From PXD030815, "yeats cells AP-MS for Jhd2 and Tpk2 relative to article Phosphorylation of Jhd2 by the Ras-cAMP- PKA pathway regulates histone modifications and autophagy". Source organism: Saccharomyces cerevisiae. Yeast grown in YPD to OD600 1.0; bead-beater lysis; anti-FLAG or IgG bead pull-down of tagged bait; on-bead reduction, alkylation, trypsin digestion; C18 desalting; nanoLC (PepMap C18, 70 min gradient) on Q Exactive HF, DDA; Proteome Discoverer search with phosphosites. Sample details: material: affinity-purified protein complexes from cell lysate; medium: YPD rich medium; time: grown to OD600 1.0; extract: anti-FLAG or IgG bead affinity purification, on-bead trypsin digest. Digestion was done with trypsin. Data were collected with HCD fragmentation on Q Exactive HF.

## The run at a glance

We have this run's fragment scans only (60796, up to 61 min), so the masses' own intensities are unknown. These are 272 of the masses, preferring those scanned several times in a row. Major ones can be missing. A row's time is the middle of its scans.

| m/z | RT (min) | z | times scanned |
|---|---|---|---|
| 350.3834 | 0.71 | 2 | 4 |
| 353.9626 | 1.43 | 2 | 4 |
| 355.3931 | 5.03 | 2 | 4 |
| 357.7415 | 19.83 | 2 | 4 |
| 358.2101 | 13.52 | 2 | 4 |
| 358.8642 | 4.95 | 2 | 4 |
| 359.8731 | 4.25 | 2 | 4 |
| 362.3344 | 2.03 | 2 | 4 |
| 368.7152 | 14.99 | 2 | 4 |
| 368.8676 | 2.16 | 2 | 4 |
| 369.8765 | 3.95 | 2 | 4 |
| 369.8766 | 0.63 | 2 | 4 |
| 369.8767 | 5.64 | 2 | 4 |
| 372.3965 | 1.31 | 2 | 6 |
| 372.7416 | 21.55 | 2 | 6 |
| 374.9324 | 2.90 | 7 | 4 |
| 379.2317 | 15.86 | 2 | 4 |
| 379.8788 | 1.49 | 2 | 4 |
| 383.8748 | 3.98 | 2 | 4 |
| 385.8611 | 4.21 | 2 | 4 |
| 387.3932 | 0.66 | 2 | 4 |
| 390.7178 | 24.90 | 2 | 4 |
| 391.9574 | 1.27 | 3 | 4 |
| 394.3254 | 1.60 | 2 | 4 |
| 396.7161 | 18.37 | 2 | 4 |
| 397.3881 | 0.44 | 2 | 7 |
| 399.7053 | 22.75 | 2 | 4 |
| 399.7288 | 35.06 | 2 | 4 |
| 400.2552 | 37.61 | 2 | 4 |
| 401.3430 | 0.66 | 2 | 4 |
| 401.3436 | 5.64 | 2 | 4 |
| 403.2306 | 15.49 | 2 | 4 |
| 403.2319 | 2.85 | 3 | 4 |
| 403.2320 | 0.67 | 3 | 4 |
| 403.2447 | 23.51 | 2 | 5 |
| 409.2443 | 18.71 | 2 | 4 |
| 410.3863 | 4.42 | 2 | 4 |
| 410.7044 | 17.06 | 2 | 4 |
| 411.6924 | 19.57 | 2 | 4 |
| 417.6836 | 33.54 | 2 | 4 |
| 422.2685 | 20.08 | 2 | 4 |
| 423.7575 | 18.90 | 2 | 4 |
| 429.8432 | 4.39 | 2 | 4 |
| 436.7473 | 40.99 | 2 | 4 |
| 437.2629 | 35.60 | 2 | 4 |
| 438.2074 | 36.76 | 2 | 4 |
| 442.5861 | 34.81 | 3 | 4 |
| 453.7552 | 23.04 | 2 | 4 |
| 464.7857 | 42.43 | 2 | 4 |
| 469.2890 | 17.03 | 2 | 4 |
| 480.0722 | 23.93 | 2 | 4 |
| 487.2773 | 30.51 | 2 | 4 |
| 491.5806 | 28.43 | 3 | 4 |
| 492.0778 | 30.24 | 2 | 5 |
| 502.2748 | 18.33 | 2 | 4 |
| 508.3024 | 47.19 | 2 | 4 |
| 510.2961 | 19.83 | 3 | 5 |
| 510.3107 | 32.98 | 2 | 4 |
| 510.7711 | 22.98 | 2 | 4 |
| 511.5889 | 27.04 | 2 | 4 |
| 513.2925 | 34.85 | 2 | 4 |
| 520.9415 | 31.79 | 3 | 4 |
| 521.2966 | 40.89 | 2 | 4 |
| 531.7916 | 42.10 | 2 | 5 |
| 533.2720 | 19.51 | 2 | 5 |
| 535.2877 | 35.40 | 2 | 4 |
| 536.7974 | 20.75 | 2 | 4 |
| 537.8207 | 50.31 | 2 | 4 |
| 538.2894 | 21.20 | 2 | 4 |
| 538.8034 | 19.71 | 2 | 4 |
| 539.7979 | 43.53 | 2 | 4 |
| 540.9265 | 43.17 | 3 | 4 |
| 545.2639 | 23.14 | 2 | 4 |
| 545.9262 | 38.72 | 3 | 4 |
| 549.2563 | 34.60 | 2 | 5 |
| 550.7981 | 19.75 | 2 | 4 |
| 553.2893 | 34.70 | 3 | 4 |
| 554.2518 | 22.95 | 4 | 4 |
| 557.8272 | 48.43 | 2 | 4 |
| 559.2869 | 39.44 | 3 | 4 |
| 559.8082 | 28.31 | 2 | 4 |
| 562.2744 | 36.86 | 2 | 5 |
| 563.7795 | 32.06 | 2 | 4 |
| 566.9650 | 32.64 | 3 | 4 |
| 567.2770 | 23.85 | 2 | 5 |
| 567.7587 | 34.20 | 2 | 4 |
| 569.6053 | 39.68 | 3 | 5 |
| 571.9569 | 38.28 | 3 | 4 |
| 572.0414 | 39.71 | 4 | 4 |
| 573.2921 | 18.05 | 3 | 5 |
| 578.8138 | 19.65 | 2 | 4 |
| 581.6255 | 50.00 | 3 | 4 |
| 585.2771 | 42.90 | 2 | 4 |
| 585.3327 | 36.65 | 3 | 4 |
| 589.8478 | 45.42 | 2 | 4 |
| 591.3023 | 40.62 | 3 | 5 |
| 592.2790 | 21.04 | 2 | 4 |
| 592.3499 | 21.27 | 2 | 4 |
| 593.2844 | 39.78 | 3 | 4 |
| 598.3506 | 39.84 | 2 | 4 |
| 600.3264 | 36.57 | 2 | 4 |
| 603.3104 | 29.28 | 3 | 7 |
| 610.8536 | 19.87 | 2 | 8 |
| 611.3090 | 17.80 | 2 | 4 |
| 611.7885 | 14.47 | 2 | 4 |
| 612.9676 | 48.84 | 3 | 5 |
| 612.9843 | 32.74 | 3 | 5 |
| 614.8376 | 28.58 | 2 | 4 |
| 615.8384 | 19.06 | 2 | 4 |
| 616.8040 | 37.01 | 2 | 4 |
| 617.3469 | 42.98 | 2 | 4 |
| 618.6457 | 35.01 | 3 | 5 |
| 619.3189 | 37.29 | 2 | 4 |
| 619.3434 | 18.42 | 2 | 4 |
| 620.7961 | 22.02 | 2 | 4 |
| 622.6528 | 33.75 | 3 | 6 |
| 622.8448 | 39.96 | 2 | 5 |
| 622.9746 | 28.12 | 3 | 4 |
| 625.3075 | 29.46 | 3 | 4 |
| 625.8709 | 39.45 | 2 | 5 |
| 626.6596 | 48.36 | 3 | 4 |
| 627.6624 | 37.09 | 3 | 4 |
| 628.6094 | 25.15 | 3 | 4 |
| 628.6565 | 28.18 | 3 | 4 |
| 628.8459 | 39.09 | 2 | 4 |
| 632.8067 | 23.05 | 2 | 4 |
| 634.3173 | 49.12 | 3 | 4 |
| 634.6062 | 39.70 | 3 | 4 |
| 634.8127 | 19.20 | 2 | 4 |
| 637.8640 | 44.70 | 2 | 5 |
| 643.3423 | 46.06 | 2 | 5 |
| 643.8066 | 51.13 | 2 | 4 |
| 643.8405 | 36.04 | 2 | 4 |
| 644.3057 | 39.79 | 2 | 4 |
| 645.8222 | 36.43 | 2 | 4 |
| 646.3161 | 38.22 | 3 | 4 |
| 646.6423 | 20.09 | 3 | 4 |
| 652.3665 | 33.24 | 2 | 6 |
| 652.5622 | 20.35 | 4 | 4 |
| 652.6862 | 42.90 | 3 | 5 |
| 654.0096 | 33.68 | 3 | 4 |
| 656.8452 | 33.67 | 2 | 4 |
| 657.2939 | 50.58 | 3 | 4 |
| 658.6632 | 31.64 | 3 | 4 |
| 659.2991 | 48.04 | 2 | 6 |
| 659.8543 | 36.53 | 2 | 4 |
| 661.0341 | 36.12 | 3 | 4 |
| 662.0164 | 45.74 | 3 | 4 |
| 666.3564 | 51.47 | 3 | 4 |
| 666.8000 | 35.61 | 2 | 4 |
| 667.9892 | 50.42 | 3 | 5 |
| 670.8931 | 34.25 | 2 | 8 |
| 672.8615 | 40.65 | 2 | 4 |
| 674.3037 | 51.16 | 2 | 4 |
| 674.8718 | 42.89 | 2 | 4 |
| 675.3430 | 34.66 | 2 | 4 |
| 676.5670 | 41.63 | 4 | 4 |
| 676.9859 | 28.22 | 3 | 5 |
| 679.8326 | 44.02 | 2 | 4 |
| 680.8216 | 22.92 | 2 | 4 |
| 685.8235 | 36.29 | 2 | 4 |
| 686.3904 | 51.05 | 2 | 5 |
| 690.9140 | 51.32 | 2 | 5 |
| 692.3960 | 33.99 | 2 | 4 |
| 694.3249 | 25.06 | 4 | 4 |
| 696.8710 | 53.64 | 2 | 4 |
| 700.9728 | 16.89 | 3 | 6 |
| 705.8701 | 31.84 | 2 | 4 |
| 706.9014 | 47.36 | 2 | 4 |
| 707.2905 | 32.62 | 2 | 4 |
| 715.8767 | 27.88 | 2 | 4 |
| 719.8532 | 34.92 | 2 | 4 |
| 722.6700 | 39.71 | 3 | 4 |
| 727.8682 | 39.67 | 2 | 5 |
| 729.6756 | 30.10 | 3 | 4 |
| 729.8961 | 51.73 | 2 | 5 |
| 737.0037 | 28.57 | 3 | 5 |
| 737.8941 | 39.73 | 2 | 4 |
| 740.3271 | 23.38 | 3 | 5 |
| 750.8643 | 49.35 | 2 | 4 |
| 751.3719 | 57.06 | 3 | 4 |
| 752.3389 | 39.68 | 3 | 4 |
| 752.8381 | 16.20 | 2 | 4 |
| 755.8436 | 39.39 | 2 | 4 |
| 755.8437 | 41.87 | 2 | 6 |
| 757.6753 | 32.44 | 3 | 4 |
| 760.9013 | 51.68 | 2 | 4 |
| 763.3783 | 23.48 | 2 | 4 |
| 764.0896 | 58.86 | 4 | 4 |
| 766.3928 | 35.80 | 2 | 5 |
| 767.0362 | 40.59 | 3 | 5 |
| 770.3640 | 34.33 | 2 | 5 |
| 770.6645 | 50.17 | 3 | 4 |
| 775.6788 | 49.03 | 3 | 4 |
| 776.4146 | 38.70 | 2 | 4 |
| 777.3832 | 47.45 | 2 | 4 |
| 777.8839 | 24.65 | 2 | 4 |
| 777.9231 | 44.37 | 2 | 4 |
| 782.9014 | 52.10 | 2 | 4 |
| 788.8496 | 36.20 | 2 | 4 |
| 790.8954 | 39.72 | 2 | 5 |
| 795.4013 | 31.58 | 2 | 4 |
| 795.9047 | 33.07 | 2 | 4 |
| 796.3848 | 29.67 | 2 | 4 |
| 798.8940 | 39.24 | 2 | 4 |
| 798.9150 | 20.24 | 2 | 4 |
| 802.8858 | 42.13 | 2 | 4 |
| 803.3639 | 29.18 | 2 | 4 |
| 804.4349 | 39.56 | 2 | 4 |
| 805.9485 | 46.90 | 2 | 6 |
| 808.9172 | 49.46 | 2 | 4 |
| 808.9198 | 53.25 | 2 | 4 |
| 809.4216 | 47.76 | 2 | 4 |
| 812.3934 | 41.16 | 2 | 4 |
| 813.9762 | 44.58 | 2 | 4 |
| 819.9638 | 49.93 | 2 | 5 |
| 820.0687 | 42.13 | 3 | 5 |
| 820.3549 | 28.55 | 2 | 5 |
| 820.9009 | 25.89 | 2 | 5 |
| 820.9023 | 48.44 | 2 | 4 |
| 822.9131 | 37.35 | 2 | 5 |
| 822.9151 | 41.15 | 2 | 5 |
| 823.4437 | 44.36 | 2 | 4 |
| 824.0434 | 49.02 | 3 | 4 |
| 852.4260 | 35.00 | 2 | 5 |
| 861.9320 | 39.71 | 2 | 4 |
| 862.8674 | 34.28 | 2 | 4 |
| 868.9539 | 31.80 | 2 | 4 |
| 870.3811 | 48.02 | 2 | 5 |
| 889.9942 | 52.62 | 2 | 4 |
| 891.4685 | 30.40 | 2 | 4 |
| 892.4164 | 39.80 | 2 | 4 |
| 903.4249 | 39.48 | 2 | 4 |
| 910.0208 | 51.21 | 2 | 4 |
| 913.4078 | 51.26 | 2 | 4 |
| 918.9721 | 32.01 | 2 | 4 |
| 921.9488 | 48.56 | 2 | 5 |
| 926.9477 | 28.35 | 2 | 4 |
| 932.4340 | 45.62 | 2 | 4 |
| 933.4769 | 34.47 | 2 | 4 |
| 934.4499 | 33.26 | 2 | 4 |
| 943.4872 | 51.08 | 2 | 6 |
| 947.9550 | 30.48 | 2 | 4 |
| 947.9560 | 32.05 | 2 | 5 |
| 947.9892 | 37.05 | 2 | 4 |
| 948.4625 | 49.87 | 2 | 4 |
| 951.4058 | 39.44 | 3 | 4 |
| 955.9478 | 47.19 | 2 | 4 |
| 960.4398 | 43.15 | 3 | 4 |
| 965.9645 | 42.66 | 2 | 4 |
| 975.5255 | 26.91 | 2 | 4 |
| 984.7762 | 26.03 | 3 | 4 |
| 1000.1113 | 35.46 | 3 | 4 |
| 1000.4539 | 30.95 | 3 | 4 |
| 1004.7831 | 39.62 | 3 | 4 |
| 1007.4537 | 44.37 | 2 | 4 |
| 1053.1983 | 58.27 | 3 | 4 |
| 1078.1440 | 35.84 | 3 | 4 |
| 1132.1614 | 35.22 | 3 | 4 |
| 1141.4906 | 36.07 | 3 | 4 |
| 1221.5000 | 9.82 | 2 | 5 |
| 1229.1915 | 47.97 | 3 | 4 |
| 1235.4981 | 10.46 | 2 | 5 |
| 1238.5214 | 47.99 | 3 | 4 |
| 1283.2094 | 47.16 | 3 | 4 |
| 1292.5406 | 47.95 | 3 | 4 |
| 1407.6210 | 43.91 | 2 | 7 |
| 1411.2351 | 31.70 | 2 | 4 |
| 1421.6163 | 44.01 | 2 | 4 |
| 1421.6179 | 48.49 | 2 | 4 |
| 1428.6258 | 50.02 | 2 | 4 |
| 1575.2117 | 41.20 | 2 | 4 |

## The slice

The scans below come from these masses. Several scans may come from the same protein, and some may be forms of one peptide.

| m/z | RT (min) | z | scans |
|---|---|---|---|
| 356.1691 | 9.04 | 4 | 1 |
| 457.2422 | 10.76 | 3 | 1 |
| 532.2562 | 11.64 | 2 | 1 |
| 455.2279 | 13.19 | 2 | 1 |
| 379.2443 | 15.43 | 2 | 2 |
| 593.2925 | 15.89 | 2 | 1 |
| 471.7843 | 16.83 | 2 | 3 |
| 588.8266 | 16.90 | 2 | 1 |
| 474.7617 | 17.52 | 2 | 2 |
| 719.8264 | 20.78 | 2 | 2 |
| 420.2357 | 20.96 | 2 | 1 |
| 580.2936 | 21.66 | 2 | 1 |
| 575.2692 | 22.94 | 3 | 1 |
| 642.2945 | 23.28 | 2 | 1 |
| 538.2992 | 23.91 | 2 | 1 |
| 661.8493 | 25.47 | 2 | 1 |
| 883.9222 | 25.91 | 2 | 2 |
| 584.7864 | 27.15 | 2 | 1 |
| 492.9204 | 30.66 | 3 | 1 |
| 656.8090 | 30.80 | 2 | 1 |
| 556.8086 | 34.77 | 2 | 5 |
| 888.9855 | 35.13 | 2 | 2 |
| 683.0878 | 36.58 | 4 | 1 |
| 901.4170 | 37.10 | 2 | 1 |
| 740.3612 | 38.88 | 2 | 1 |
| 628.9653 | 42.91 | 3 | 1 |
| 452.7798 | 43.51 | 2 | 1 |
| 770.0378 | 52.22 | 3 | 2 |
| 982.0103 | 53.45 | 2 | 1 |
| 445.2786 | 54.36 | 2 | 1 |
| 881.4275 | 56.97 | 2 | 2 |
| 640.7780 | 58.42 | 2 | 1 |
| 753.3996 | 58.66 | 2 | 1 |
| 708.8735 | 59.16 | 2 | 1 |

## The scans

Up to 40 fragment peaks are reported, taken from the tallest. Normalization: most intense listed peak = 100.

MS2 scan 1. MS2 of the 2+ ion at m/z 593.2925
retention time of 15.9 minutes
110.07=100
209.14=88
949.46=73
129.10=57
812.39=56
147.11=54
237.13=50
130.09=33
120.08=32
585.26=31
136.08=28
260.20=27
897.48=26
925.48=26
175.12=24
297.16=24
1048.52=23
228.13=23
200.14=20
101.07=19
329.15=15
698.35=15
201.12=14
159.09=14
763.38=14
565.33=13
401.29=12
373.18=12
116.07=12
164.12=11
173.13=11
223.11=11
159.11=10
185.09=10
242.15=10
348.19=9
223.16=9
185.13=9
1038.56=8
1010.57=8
Putative peptide: HVWC(+57.02)SDIIR (prob. 99%)
From: E3 ubiquitin-protein ligase TOM1 (TOM1, Q03280)
Ion assignments:
110.07	immonium H
159.09	immonium W
175.12	y1
209.14	a2
237.13	b2
373.18	y6-H2O²⁺
401.29	y3
763.38	y6
949.46	y7
1048.52	y8

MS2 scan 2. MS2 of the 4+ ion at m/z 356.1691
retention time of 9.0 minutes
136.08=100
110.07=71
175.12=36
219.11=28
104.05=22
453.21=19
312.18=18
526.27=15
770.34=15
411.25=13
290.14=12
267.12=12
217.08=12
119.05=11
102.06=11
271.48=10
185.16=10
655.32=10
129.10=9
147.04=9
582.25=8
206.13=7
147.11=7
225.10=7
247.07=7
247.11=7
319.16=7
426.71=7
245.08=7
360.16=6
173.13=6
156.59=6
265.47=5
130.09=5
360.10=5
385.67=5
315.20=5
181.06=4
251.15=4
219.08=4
Putative peptide: HSLDHLHEYDR (prob. 99%)
From: Ubiquitin carboxyl-terminal hydrolase 2 (UBP2, Q01476)
Ion assignments:
102.06	immonium E
110.07	immonium H
136.08	immonium Y
175.12	y1
225.10	b2
251.15	internal HL
290.14	y2
360.16	y5²⁺
453.21	b4
582.25	y4

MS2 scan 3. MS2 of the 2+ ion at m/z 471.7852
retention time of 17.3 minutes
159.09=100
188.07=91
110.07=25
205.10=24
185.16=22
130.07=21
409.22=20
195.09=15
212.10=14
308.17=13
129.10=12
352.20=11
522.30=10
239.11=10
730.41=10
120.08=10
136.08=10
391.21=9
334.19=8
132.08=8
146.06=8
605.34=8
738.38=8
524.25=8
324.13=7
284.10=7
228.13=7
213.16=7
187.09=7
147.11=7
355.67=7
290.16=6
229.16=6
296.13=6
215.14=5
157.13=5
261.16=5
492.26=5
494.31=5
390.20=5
Putative peptide: VINLIEGGK (prob. 90%)
From: E3 ubiquitin-protein ligase TOM1 (TOM1, Q03280)
Ion assignments:
129.10	y1-H2O
147.11	y1
185.16	a2
187.09	y4-NH3²⁺
213.16	b2
261.16	y3
390.20	y4
730.41	y7

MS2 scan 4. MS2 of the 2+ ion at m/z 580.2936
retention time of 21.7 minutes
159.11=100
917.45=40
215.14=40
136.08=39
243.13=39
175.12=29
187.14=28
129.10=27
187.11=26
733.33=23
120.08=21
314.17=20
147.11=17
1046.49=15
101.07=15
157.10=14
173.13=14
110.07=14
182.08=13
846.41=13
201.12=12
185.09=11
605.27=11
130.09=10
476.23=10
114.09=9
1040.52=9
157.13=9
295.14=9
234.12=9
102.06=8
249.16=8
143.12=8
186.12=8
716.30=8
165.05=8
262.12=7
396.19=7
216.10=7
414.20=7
Putative peptide: IEAIQEWDR (prob. 99%)
From: E3 ubiquitin-protein ligase TOM1 (TOM1, Q03280)
Ion assignments:
101.07	immonium Q
102.06	immonium E
175.12	y1
215.14	a2
243.13	b2
314.17	b3
476.23	y3
605.27	y4
716.30	y5-NH3
733.33	y5
846.41	y6
917.45	y7
1046.49	y8

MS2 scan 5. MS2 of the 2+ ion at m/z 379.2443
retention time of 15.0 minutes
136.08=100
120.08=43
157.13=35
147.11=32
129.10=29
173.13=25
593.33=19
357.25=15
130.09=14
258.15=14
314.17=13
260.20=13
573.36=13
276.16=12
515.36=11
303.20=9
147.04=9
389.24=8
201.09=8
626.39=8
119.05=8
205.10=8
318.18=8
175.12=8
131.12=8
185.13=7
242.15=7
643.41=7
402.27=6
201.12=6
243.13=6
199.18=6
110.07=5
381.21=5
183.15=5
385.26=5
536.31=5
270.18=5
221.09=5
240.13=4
Putative peptide: unassigned

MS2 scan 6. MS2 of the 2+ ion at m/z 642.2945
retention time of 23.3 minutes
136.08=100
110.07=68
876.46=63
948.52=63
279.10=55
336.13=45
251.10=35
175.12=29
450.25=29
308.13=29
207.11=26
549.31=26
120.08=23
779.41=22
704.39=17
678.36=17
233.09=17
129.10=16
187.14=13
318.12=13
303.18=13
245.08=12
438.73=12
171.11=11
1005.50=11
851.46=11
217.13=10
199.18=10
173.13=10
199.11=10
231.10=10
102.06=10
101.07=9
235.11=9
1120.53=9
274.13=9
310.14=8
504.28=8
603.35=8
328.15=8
Putative peptide: YDEPTEVFAGR (prob. 90%)
From: E3 ubiquitin-protein ligase TOM1 (TOM1, Q03280)
Ion assignments:
102.06	immonium E
120.08	immonium F
136.08	immonium Y
171.11	internal PT-CO
175.12	y1
199.11	internal PT
231.10	internal TE
245.08	internal DE
251.10	a2
279.10	b2
303.18	y3
438.73	y8²⁺
450.25	y4
549.31	y5
678.36	y6
779.41	y7
876.46	y8
1005.50	y9
1120.53	y10

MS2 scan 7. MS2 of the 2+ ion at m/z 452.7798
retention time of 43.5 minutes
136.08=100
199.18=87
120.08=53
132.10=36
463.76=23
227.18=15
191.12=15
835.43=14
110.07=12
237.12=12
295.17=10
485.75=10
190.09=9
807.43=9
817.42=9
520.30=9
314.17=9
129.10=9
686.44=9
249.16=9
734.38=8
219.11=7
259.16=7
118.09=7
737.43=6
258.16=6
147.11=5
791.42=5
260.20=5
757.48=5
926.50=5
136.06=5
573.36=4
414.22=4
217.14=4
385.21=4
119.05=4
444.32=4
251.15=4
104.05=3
Putative peptide: FAIEAIIK (prob. 99%)
From: E3 ubiquitin-protein ligase TOM1 (TOM1, Q03280)
Ion assignments:
120.08	immonium F
129.10	y1-H2O
147.11	y1
191.12	a2
219.11	b2
260.20	y2
444.32	y4
573.36	y5
686.44	y6
757.48	y7

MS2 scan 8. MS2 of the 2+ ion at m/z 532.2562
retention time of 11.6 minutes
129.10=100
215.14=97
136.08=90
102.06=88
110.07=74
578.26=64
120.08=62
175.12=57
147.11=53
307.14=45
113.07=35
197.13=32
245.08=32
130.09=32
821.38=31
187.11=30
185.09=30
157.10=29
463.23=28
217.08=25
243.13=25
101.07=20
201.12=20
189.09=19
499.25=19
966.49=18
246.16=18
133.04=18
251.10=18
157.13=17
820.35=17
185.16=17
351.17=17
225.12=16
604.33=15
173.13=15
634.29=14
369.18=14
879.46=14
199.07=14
Putative peptide: ELSGVN(+0.98)GVC(+57.02)K (prob. 99%)
From: E3 ubiquitin-protein ligase TOM1 (TOM1, Q03280)
Ion assignments:
102.06	a1
129.10	y1-H2O
130.09	y1-NH3
133.04	immonium C(cam)
147.11	y1
215.14	a2
225.12	b2-H2O
243.13	b2
307.14	y2
369.18	b4-H2O
463.23	y4
578.26	y5
821.38	y8

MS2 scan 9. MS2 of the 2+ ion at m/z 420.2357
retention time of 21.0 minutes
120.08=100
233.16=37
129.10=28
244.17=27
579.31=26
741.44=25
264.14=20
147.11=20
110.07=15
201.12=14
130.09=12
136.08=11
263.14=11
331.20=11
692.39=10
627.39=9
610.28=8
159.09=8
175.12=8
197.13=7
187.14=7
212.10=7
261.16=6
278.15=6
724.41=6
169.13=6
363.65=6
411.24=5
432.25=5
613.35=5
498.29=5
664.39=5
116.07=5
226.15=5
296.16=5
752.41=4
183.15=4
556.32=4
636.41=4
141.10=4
Putative peptide: FLFTSPK (prob. 99%)
From: E3 ubiquitin-protein ligase TOM1 (TOM1, Q03280)
Ion assignments:
120.08	immonium F
129.10	y1-H2O
130.09	y1-NH3
147.11	y1
226.15	y2-H2O
233.16	a2
244.17	y2
261.16	b2
331.20	y3
432.25	y4
579.31	y5
692.39	y6

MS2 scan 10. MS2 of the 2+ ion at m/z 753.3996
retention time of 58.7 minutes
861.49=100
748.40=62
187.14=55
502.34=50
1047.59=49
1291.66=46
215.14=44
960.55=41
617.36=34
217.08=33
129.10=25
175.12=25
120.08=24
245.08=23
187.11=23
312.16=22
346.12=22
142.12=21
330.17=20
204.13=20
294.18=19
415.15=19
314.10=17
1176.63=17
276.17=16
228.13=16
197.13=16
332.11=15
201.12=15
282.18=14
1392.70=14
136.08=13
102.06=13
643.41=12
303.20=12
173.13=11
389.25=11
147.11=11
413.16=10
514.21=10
Putative peptide: ITDESVLMDLLTR (prob. 99%)
From: E3 ubiquitin-protein ligase TOM1 (TOM1, Q03280)
Ion assignments:
102.06	immonium E
175.12	y1
187.11	internal SV
187.14	a2
197.13	b2-H2O
215.14	b2
217.08	internal TD
245.08	internal DE
276.17	y2
312.16	b3-H2O
314.10	internal DES-H2O
330.17	b3
332.11	internal DES
346.12	internal TDE
389.25	y3
502.34	y4
617.36	y5
748.40	y6
861.49	y7
960.55	y8
1047.59	y9
1176.63	y10
1291.66	y11
1392.70	y12

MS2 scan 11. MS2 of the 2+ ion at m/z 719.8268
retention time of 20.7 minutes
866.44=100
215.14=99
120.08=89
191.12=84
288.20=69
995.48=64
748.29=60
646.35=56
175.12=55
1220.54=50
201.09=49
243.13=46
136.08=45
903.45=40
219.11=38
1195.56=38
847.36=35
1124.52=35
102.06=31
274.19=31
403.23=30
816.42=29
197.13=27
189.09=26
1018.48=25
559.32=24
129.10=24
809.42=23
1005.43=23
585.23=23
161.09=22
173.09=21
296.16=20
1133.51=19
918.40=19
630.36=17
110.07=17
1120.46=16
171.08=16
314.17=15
Putative peptide: AFSDDSGENIDLR (prob. 99%)
From: E3 ubiquitin-protein ligase TOM1 (TOM1, Q03280)
Ion assignments:
102.06	immonium E
120.08	immonium F
175.12	y1
191.12	a2
219.11	b2
288.20	y2
403.23	y3
630.36	y5
816.42	y7
903.45	y8
1018.48	y9
1133.51	y10
1220.54	y11

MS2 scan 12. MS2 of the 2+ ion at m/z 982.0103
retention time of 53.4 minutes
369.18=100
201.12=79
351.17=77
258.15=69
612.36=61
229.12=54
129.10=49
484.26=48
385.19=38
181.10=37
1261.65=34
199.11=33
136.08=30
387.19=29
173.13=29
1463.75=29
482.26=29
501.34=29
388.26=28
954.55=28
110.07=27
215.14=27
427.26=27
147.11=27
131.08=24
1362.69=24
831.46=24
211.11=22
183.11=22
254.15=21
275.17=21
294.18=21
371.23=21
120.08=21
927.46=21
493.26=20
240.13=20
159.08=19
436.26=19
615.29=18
Putative peptide: EVGTITTGMEINSELLQK (prob. 99%)
From: E3 ubiquitin-protein ligase TOM1 (TOM1, Q03280)
Ion assignments:
129.10	y1-H2O
131.08	internal GT-CO
147.11	y1
159.08	internal GT
201.12	a2
211.11	b2-H2O
215.14	internal TI
229.12	b2
258.15	a3
275.17	y2
369.18	b4-H2O
371.23	y3-NH3
387.19	b4
388.26	y3
482.26	b5-H2O
501.34	y4
831.46	y7
1261.65	y11
1362.69	y12
1463.75	y13

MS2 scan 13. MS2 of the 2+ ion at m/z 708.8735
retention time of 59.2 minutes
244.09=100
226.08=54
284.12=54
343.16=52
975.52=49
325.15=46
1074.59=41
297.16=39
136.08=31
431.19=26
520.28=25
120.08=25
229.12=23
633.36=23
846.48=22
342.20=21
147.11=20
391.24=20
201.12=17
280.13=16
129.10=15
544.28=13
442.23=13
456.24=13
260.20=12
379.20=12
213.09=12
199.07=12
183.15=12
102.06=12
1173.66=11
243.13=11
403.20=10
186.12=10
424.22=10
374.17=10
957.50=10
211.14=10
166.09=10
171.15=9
Putative peptide: ENVVENVIEMLK (prob. 99%)
From: E3 ubiquitin-protein ligase TOM1 (TOM1, Q03280)
Ion assignments:
102.06	a1
129.10	y1-H2O
147.11	y1
201.12	internal VE-CO
226.08	b2-H2O
229.12	internal VE
243.13	internal IE
244.09	b2
260.20	y2
325.15	b3-H2O
342.20	internal VIE
343.16	b3
374.17	internal IEM
391.24	y3
424.22	b4-H2O
442.23	b4
456.24	internal ENVI
520.28	y4
633.36	y5
846.48	y7
957.50	y8-H2O
975.52	y8
1074.59	y9
1173.66	y10

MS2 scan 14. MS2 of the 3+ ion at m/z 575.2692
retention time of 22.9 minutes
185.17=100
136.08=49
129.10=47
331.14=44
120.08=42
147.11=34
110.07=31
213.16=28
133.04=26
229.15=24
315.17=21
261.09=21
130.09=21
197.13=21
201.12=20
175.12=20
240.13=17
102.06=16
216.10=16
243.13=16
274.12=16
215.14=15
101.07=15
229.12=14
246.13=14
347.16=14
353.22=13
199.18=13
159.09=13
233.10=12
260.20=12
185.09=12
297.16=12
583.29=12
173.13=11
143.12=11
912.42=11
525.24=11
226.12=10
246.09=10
Putative peptide: LVEMEAHDVDYC(+57.02)LK via the M+2 peak (prob. 90%)
From: E3 ubiquitin-protein ligase TOM1 (TOM1, Q03280)
Ion assignments:
102.06	immonium E
110.07	immonium H
129.10	y1-H2O
130.09	y1-NH3
133.04	immonium C(cam)
136.08	immonium Y
147.11	y1
185.17	a2
213.16	b2
260.20	y2
525.24	y8²⁺
583.29	y4
912.42	y7

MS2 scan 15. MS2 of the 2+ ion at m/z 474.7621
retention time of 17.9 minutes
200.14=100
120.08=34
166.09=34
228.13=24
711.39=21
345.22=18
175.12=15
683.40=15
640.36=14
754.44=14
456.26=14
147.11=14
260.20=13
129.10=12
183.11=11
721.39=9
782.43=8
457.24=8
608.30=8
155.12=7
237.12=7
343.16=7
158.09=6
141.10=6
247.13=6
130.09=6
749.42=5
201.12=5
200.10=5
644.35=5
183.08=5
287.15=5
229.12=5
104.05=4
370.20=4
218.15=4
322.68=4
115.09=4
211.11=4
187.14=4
Putative peptide: NLLFNEAK (prob. 99%)
From: E3 ubiquitin-protein ligase TOM1 (TOM1, Q03280)
Ion assignments:
120.08	immonium F
129.10	y1-H2O
130.09	y1-NH3
147.11	y1
200.14	a2
201.12	y2-NH3
211.11	b2-NH3
218.15	y2
228.13	b2
608.30	y5
721.39	y6

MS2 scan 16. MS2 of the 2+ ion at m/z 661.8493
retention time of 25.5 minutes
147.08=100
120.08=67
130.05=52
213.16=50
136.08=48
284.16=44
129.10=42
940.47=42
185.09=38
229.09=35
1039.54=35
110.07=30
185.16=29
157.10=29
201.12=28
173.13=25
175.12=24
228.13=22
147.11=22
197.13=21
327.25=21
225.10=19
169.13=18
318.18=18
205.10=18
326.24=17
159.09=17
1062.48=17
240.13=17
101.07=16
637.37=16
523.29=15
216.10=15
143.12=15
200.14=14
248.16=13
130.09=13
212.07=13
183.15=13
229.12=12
Putative peptide: GSLTDQVVFQTK (prob. 75%); or something else (prob. 25%)
From: Ubiquitin carboxyl-terminal hydrolase 2 (UBP2, Q01476), if the peptide is right
Ion assignments:
101.07	immonium Q
120.08	immonium F
129.10	y1-H2O
130.09	y1-NH3
147.11	y1
240.13	b3-H2O
248.16	y2
523.29	y4

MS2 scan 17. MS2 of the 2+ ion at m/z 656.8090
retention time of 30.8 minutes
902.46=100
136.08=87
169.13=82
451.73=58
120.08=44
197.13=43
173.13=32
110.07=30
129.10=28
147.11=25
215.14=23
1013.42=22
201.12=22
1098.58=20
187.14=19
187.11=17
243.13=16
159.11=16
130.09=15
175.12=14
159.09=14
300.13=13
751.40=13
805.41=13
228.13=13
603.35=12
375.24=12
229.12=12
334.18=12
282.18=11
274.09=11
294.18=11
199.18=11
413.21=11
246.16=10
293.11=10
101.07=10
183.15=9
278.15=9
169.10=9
Putative peptide: VSIDDDYNIMK (prob. 90%)
From: E3 ubiquitin-protein ligase TOM1 (TOM1, Q03280)
Ion assignments:
129.10	y1-H2O
130.09	y1-NH3
136.08	immonium Y
147.11	y1
159.11	a2
169.10	b2-H2O
187.11	b2
278.15	y2
282.18	b3-H2O
1013.42	y8

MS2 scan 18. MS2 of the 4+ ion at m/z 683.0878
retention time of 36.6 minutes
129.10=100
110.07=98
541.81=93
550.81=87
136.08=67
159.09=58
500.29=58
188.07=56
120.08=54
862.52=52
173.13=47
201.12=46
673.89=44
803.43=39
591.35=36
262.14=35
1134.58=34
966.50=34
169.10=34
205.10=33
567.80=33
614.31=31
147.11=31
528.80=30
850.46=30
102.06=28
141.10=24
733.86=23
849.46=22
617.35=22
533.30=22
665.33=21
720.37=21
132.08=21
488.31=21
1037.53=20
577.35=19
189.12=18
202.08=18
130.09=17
Putative peptide: KNEEILTDKEEHEPAYWELLDK (prob. 99%)
From: E3 ubiquitin-protein ligase TOM1 (TOM1, Q03280)
Ion assignments:
102.06	immonium E
110.07	immonium H
129.10	y1-H2O
130.09	y1-NH3
136.08	immonium Y
147.11	y1
159.09	immonium W
262.14	y2
488.31	y4
567.80	y9²⁺
614.31	b5
617.35	y5
665.33	b11²⁺
733.86	b12²⁺
803.43	y6
966.50	y7
1037.53	y8
1134.58	y9

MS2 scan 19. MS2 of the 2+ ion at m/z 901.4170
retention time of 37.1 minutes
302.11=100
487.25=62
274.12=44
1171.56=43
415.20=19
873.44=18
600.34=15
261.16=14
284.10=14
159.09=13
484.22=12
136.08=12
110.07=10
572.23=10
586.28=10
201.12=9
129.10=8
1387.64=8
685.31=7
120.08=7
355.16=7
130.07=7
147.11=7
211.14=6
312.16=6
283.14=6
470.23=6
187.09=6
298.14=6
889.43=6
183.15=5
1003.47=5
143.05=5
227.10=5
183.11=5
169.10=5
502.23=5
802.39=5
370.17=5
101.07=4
Putative peptide: DWLSEPANSSDLPENK (prob. 99%)
From: E3 ubiquitin-protein ligase TOM1 (TOM1, Q03280)
Ion assignments:
129.10	y1-H2O
147.11	y1
159.09	immonium W
169.10	internal PA
183.11	internal LS-H2O
183.15	internal LP-CO
201.12	internal LS
211.14	internal LP
227.10	internal EP
261.16	y2
274.12	a2
283.14	internal PAN
284.10	b2-H2O
298.14	internal EPA
302.11	b2
370.17	internal PANS
415.20	b3
470.23	y4-NH3
484.22	b4-H2O
487.25	y4
502.23	b4
572.23	internal PANSSD
586.28	y11²⁺
600.34	y5
685.31	y13-H2O²⁺
802.39	y7
889.43	y8
1003.47	y9
1171.56	y11
1387.64	y13

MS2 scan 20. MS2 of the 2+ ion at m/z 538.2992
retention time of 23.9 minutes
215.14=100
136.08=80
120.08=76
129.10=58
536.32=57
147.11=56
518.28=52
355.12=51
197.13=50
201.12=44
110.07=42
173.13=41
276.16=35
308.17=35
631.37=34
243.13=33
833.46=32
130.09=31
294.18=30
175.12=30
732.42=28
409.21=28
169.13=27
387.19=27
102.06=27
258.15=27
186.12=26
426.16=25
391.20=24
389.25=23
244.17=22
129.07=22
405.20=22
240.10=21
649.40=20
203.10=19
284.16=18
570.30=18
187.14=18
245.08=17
Putative peptide: ELTTILEEK (prob. 99%)
From: E3 ubiquitin-protein ligase TOM1 (TOM1, Q03280)
Ion assignments:
102.06	a1
129.10	y1-H2O
130.09	y1-NH3
147.11	y1
215.14	a2
243.13	b2
258.15	y2-H2O
276.16	y2
387.19	y3-H2O
405.20	y3
518.28	y4
631.37	y5
732.42	y6
833.46	y7

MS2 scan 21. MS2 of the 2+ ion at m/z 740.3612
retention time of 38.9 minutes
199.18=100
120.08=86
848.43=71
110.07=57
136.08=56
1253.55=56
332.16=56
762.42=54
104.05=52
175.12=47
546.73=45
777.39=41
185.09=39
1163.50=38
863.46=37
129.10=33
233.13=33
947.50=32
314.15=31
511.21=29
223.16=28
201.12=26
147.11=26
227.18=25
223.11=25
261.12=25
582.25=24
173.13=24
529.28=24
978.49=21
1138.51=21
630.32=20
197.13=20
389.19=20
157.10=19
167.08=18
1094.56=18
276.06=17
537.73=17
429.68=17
Putative peptide: LIDC(+57.02)DTPTFLER (prob. 99%)
From: E3 ubiquitin-protein ligase TOM1 (TOM1, Q03280)
Ion assignments:
120.08	immonium F
175.12	y1
199.18	a2
227.18	b2
762.42	y6
863.46	y7
978.49	y8
1138.51	y9
1253.55	y10

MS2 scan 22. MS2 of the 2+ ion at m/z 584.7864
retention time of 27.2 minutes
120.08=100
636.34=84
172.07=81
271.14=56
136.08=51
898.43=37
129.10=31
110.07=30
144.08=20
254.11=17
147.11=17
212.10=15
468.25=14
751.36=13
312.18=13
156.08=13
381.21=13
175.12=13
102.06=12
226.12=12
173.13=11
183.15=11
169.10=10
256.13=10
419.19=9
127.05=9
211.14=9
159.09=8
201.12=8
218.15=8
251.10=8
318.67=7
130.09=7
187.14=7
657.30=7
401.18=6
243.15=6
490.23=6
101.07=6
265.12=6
Putative peptide: NGVFDPASYAK (prob. 99%)
From: Large ribosomal subunit protein eL22A (RPL22A, P05749)
Ion assignments:
120.08	immonium F
129.10	y1-H2O
130.09	y1-NH3
136.08	immonium Y
144.08	a2
147.11	y1
169.10	internal PA
172.07	b2
201.12	y2-NH3
218.15	y2
243.15	a3
251.10	internal SY
254.11	b3-NH3
256.13	internal PAS
271.14	b3
318.67	y6²⁺
381.21	y3
401.18	b4-NH3
419.19	internal GVFD
468.25	y4
490.23	internal PASYA
636.34	y6
751.36	y7
898.43	y8

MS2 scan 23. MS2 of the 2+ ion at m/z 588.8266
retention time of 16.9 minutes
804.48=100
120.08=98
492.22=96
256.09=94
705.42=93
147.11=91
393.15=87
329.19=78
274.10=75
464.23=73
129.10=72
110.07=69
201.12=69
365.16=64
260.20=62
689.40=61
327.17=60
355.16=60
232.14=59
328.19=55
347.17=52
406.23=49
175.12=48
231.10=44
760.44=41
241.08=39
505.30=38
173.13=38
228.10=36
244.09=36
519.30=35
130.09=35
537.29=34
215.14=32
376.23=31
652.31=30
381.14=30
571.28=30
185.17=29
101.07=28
Putative peptide: DGTVVTVVSTAK (prob. 99%)
From: Large ribosomal subunit protein eL22A (RPL22A, P05749)
Ion assignments:
129.10	y1-H2O
130.09	y1-NH3
147.11	y1
201.12	y2-NH3
256.09	b3-H2O
274.10	b3
355.16	b4-H2O
406.23	y4
505.30	y5
705.42	y7
804.48	y8

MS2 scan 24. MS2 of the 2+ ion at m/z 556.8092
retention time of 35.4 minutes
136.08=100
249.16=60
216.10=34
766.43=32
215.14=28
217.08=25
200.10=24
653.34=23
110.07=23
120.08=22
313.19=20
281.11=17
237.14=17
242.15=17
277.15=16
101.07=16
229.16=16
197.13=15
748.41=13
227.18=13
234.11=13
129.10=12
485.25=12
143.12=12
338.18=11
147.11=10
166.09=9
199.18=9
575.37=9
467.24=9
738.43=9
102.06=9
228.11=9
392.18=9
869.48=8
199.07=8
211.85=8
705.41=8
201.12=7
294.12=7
Putative peptide: TGIMHLLLSQ (prob. 70%); or something else (prob. 30%)
From: E3 ubiquitin-protein ligase TOM1 (TOM1, Q03280), if the peptide is right
Ion assignments:
101.07	immonium Q
110.07	immonium H
216.10	y2-H2O
217.08	y2-NH3
234.11	y2
653.34	b6
738.43	a7
748.41	b7-H2O
766.43	b7

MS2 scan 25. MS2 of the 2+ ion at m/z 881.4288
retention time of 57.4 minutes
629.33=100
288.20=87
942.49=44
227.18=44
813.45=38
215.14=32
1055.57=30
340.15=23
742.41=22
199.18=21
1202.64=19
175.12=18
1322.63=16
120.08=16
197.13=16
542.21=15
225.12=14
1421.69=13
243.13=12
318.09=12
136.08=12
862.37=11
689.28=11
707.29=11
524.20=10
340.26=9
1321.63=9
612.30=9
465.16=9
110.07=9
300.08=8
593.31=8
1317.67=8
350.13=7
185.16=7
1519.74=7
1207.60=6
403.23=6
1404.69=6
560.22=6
Putative peptide: EIDSDFLEAIPEDIR (prob. 99%)
From: E3 ubiquitin-protein ligase TOM1 (TOM1, Q03280)
Ion assignments:
120.08	immonium F
175.12	y1
215.14	a2
225.12	b2-H2O
243.13	b2
288.20	y2
300.08	internal DSD-H2O
318.09	internal DSD
340.15	b3-H2O
350.13	internal SDF
403.23	y3
465.16	internal DSDF
542.21	b5-H2O
560.22	b5
593.31	y10-NH3²⁺
612.30	y5-NH3
629.33	y5
689.28	b6-H2O
707.29	b6
742.41	y6
813.45	y7
942.49	y8
1055.57	y9
1202.64	y10
1317.67	y11
1404.69	y12
1519.74	y13

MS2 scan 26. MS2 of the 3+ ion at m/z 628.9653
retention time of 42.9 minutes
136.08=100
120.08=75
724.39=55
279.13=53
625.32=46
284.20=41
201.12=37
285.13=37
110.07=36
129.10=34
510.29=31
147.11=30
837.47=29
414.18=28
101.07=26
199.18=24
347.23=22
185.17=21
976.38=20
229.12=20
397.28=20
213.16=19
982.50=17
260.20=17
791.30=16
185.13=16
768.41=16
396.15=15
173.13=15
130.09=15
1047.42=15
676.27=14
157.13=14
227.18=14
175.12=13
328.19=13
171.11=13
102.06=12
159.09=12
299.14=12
Putative peptide: FHEFDDQGALVDYSLK via the M+1 peak (prob. 99%)
From: E3 ubiquitin-protein ligase TOM1 (TOM1, Q03280)
Ion assignments:
101.07	immonium Q
102.06	immonium E
110.07	immonium H
120.08	immonium F
129.10	y1-H2O
130.09	y1-NH3
136.08	immonium Y
147.11	y1
157.13	internal AL-CO
173.13	internal SL-CO
185.13	internal AL
185.17	internal LV-CO
201.12	internal SL
213.16	internal LV
260.20	y2
284.20	internal ALV
285.13	b2
328.19	internal LVD
347.23	y3
396.15	b6²⁺
414.18	b3
510.29	y4
625.32	y5
676.27	b5
724.39	y6
791.30	b6
837.47	y7
976.38	b8
1047.42	b9

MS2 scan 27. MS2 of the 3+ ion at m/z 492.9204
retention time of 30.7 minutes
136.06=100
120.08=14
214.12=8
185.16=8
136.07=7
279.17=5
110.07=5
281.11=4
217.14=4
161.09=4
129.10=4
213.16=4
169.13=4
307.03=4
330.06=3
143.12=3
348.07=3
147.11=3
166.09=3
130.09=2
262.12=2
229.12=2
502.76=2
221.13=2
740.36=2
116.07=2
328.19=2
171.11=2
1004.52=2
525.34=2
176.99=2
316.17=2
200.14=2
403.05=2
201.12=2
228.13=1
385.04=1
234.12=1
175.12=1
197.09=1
Putative peptide: TSGINPEHLSFFK (prob. 90%)
From: E3 ubiquitin-protein ligase TOM1 (TOM1, Q03280)
Ion assignments:
110.07	immonium H
120.08	immonium F
129.10	y1-H2O
130.09	y1-NH3
147.11	y1
161.09	a2
221.13	y3²⁺
502.76	y8²⁺
1004.52	y8

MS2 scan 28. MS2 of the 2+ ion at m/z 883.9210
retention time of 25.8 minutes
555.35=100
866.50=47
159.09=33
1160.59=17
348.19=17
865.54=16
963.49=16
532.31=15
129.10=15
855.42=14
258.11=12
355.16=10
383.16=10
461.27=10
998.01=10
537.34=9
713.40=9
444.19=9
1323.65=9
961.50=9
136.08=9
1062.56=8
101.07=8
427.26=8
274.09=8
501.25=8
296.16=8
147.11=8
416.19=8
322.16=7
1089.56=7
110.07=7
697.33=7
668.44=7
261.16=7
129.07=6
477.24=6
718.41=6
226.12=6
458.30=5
Putative peptide: AGEWYAQDQSVALSNK (prob. 99%)
From: Alpha-soluble NSF attachment protein (SEC17, P32602)
Ion assignments:
101.07	a2
129.07	b2
129.10	y1-H2O
136.08	immonium Y
147.11	y1
159.09	immonium W
258.11	b3
261.16	y2
348.19	y3
416.19	a4
444.19	b4
461.27	y4
532.31	y5
718.41	y7
961.50	y9
1089.56	y10
1160.59	y11
1323.65	y12

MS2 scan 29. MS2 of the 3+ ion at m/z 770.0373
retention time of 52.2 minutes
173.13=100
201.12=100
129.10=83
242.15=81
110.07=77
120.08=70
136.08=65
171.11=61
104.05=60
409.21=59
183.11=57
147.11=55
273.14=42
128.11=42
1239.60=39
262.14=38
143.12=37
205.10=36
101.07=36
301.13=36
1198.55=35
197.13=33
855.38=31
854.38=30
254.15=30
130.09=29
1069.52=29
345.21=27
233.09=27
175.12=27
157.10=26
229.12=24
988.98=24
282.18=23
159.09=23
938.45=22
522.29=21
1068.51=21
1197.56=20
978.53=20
Putative peptide: VTMTTQELC(+57.02)EHSLQQIFDK (prob. 90%)
From: E3 ubiquitin-protein ligase TOM1 (TOM1, Q03280)
Ion assignments:
101.07	immonium Q
104.05	immonium M
110.07	immonium H
120.08	immonium F
129.10	y1-H2O
130.09	y1-NH3
147.11	y1
173.13	a2
183.11	b2-H2O
201.12	b2
205.10	internal TM-CO
233.09	internal TM
242.15	internal LQ
262.14	y2
409.21	y3
522.29	y4
938.45	y15²⁺
978.53	y8
988.98	y16²⁺

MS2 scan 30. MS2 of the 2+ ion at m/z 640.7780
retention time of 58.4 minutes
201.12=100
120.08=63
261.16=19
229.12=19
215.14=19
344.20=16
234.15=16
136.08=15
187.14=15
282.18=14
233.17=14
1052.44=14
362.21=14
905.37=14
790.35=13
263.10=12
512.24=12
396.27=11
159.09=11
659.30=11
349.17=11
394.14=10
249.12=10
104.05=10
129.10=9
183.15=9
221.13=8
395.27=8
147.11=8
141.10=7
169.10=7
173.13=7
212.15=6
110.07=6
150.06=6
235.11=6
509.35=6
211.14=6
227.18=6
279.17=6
Putative peptide: DIFDMFYDSK (prob. 99%)
From: E3 ubiquitin-protein ligase TOM1 (TOM1, Q03280)
Ion assignments:
104.05	immonium M
120.08	immonium F
129.10	y1-H2O
136.08	immonium Y
147.11	y1
201.12	a2
229.12	b2
233.17	internal IF-CO
234.15	y2
235.11	internal FD-CO
261.16	internal IF
263.10	internal FD
349.17	y3
394.14	internal FDM
512.24	y4
659.30	y5
790.35	y6
905.37	y7
1052.44	y8

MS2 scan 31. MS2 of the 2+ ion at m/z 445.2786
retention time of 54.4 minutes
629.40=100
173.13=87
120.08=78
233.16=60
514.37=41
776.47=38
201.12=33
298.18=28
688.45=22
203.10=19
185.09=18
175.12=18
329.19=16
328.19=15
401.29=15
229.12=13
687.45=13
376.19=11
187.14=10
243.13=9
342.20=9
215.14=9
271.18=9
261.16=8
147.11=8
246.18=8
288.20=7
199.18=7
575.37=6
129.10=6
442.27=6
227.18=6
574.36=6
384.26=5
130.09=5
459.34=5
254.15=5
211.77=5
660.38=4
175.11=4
Putative peptide: LFDILIR (prob. 99%)
From: E3 ubiquitin-protein ligase TOM1 (TOM1, Q03280)
Ion assignments:
120.08	immonium F
175.12	y1
199.18	internal IL-CO
201.12	internal DI-CO
227.18	internal IL
229.12	internal DI
233.16	a2
261.16	b2
271.18	y2-NH3
288.20	y2
342.20	internal DIL
376.19	b3
384.26	y3-NH3
401.29	y3
514.37	y4
629.40	y5
776.47	y6

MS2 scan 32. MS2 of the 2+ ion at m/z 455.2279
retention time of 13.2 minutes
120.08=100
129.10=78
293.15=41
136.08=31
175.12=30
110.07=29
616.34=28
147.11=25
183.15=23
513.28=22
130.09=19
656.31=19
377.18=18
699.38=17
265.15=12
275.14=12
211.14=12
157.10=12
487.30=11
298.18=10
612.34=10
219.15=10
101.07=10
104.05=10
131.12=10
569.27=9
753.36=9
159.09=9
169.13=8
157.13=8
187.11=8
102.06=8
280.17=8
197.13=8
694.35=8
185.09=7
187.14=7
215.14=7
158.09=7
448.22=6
Putative peptide: GVPSSGFMK (prob. 98%)
From: Alpha-soluble NSF attachment protein (SEC17, P32602)
Ion assignments:
104.05	immonium M
120.08	immonium F
129.10	a2
130.09	y1-NH3
147.11	y1
157.10	b2
169.13	internal VP-CO
185.09	internal PS
197.13	internal VP
377.18	y7²⁺
569.27	y5
656.31	y6
753.36	y7

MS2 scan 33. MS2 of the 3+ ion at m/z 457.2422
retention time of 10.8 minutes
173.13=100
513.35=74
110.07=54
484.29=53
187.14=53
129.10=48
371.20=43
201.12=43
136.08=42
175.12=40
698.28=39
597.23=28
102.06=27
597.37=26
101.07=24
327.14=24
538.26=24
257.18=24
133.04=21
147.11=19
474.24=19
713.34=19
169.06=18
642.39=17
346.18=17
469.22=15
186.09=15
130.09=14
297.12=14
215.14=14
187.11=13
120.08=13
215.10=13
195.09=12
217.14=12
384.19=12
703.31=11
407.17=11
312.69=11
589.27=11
Putative peptide: QGQEGDIEPLKR (prob. 90%)
From: Ubiquitin carboxyl-terminal hydrolase 2 (UBP2, Q01476)
Ion assignments:
101.07	a1
102.06	immonium E
169.06	b2-NH3
175.12	y1
186.09	b2
257.18	y4²⁺
297.12	b3-NH3
312.69	y5-H2O²⁺
513.35	y4
597.23	b6-H2O
642.39	y5

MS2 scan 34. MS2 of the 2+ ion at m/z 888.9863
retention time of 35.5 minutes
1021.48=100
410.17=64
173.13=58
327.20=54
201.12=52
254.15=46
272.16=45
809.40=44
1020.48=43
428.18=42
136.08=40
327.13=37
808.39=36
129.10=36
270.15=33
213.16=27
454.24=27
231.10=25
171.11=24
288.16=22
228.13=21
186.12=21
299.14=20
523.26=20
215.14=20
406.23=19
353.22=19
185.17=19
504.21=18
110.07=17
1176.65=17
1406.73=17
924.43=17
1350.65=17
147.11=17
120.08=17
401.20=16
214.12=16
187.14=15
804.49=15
Compared with scan 23, this peptide measures about 600.32 Da heavier. The peaks in common include scan 23's y1, y4 and y8.
Putative peptide: AVTVTEDGTVVTVVSTAK (prob. 90%)
From: Large ribosomal subunit protein eL22A (RPL22A, P05749)
Ion assignments:
129.10	y1-H2O
147.11	y1
171.11	b2
201.12	y2-NH3
254.15	b3-H2O
270.15	internal VST-H2O
272.16	b3
288.16	internal VST
353.22	b4-H2O
406.23	y4
804.49	y8
1176.65	y12
1406.73	y14

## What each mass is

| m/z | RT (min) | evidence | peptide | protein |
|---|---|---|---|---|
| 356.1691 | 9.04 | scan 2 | HSLDHLHEYDR | UBP2 |
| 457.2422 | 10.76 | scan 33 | QGQEGDIEPLKR | UBP2 |
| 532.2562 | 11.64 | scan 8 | ELSGVN(+0.98)GVC(+57.02)K | TOM1 |
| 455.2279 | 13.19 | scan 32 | GVPSSGFMK | SEC17 |
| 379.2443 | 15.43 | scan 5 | unassigned | - |
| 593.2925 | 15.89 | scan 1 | HVWC(+57.02)SDIIR | TOM1 |
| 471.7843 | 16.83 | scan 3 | VINLIEGGK | TOM1 |
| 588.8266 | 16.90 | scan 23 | DGTVVTVVSTAK | RPL22A |
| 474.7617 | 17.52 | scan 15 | NLLFNEAK | TOM1 |
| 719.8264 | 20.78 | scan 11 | AFSDDSGENIDLR | TOM1 |
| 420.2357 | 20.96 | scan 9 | FLFTSPK | TOM1 |
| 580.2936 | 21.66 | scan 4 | IEAIQEWDR | TOM1 |
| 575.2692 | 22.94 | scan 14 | LVEMEAHDVDYC(+57.02)LK via the M+2 peak | TOM1 |
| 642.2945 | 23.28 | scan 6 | YDEPTEVFAGR | TOM1 |
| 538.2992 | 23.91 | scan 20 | ELTTILEEK | TOM1 |
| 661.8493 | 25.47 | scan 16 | GSLTDQVVFQTK (uncertain) | UBP2, if the peptide is right |
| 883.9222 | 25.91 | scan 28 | AGEWYAQDQSVALSNK | SEC17 |
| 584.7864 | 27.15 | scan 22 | NGVFDPASYAK | RPL22A |
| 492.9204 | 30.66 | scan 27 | TSGINPEHLSFFK | TOM1 |
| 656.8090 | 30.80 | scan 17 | VSIDDDYNIMK | TOM1 |
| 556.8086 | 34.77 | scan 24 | TGIMHLLLSQ (uncertain) | TOM1, if the peptide is right |
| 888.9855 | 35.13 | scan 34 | AVTVTEDGTVVTVVSTAK | RPL22A |
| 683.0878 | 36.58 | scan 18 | KNEEILTDKEEHEPAYWELLDK | TOM1 |
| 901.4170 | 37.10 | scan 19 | DWLSEPANSSDLPENK | TOM1 |
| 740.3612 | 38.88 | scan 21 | LIDC(+57.02)DTPTFLER | TOM1 |
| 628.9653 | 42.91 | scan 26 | FHEFDDQGALVDYSLK via the M+1 peak | TOM1 |
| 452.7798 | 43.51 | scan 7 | FAIEAIIK | TOM1 |
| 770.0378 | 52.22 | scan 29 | VTMTTQELC(+57.02)EHSLQQIFDK | TOM1 |
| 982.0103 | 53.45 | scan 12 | EVGTITTGMEINSELLQK | TOM1 |
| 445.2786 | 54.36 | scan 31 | LFDILIR | TOM1 |
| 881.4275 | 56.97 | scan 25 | EIDSDFLEAIPEDIR | TOM1 |
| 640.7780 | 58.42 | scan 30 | DIFDMFYDSK | TOM1 |
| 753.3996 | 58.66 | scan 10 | ITDESVLMDLLTR | TOM1 |
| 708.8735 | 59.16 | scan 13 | ENVVENVIEMLK | TOM1 |

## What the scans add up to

- Scans 1, 3, 4, 6, 7, 8, 9, 10, 11, 12, 13, 14, 15, 17, 18, 19, 20, 21, 25, 26, 27, 29, 30 and 31: 24 peptides of E3 ubiquitin-protein ligase TOM1 (TOM1, Q03280). These scans cover residues 26-46, 86-99, 239-257, 279-291, 359-367, 693-699, 708-729, 996-1007, 1124-1134, 1317-1327, 1437-1443, 1542-1550, 1571-1586, 1627-1642, 1763-1770, 2233-2242, 2280-2287, 2373-2387, 2610-2622, 2720-2737, 2991-3003, 3080-3088 and 3207-3216 of its 3268 residues. Scan 24 may belong here too.
- Scans 2 and 33: 2 peptides of Ubiquitin carboxyl-terminal hydrolase 2 (UBP2, Q01476). These scans cover residues 204-214 and 1258-1269 of its 1272 residues. Scan 16 may belong here too.
- Scans 22, 23 and 34: 3 peptides of Large ribosomal subunit protein eL22A (RPL22A, P05749). These scans cover residues 25-35 and 53-70 of its 121 residues.
- Scans 28 and 32: 2 peptides of Alpha-soluble NSF attachment protein (SEC17, P32602). These scans cover residues 15-23 and 144-159 of its 292 residues.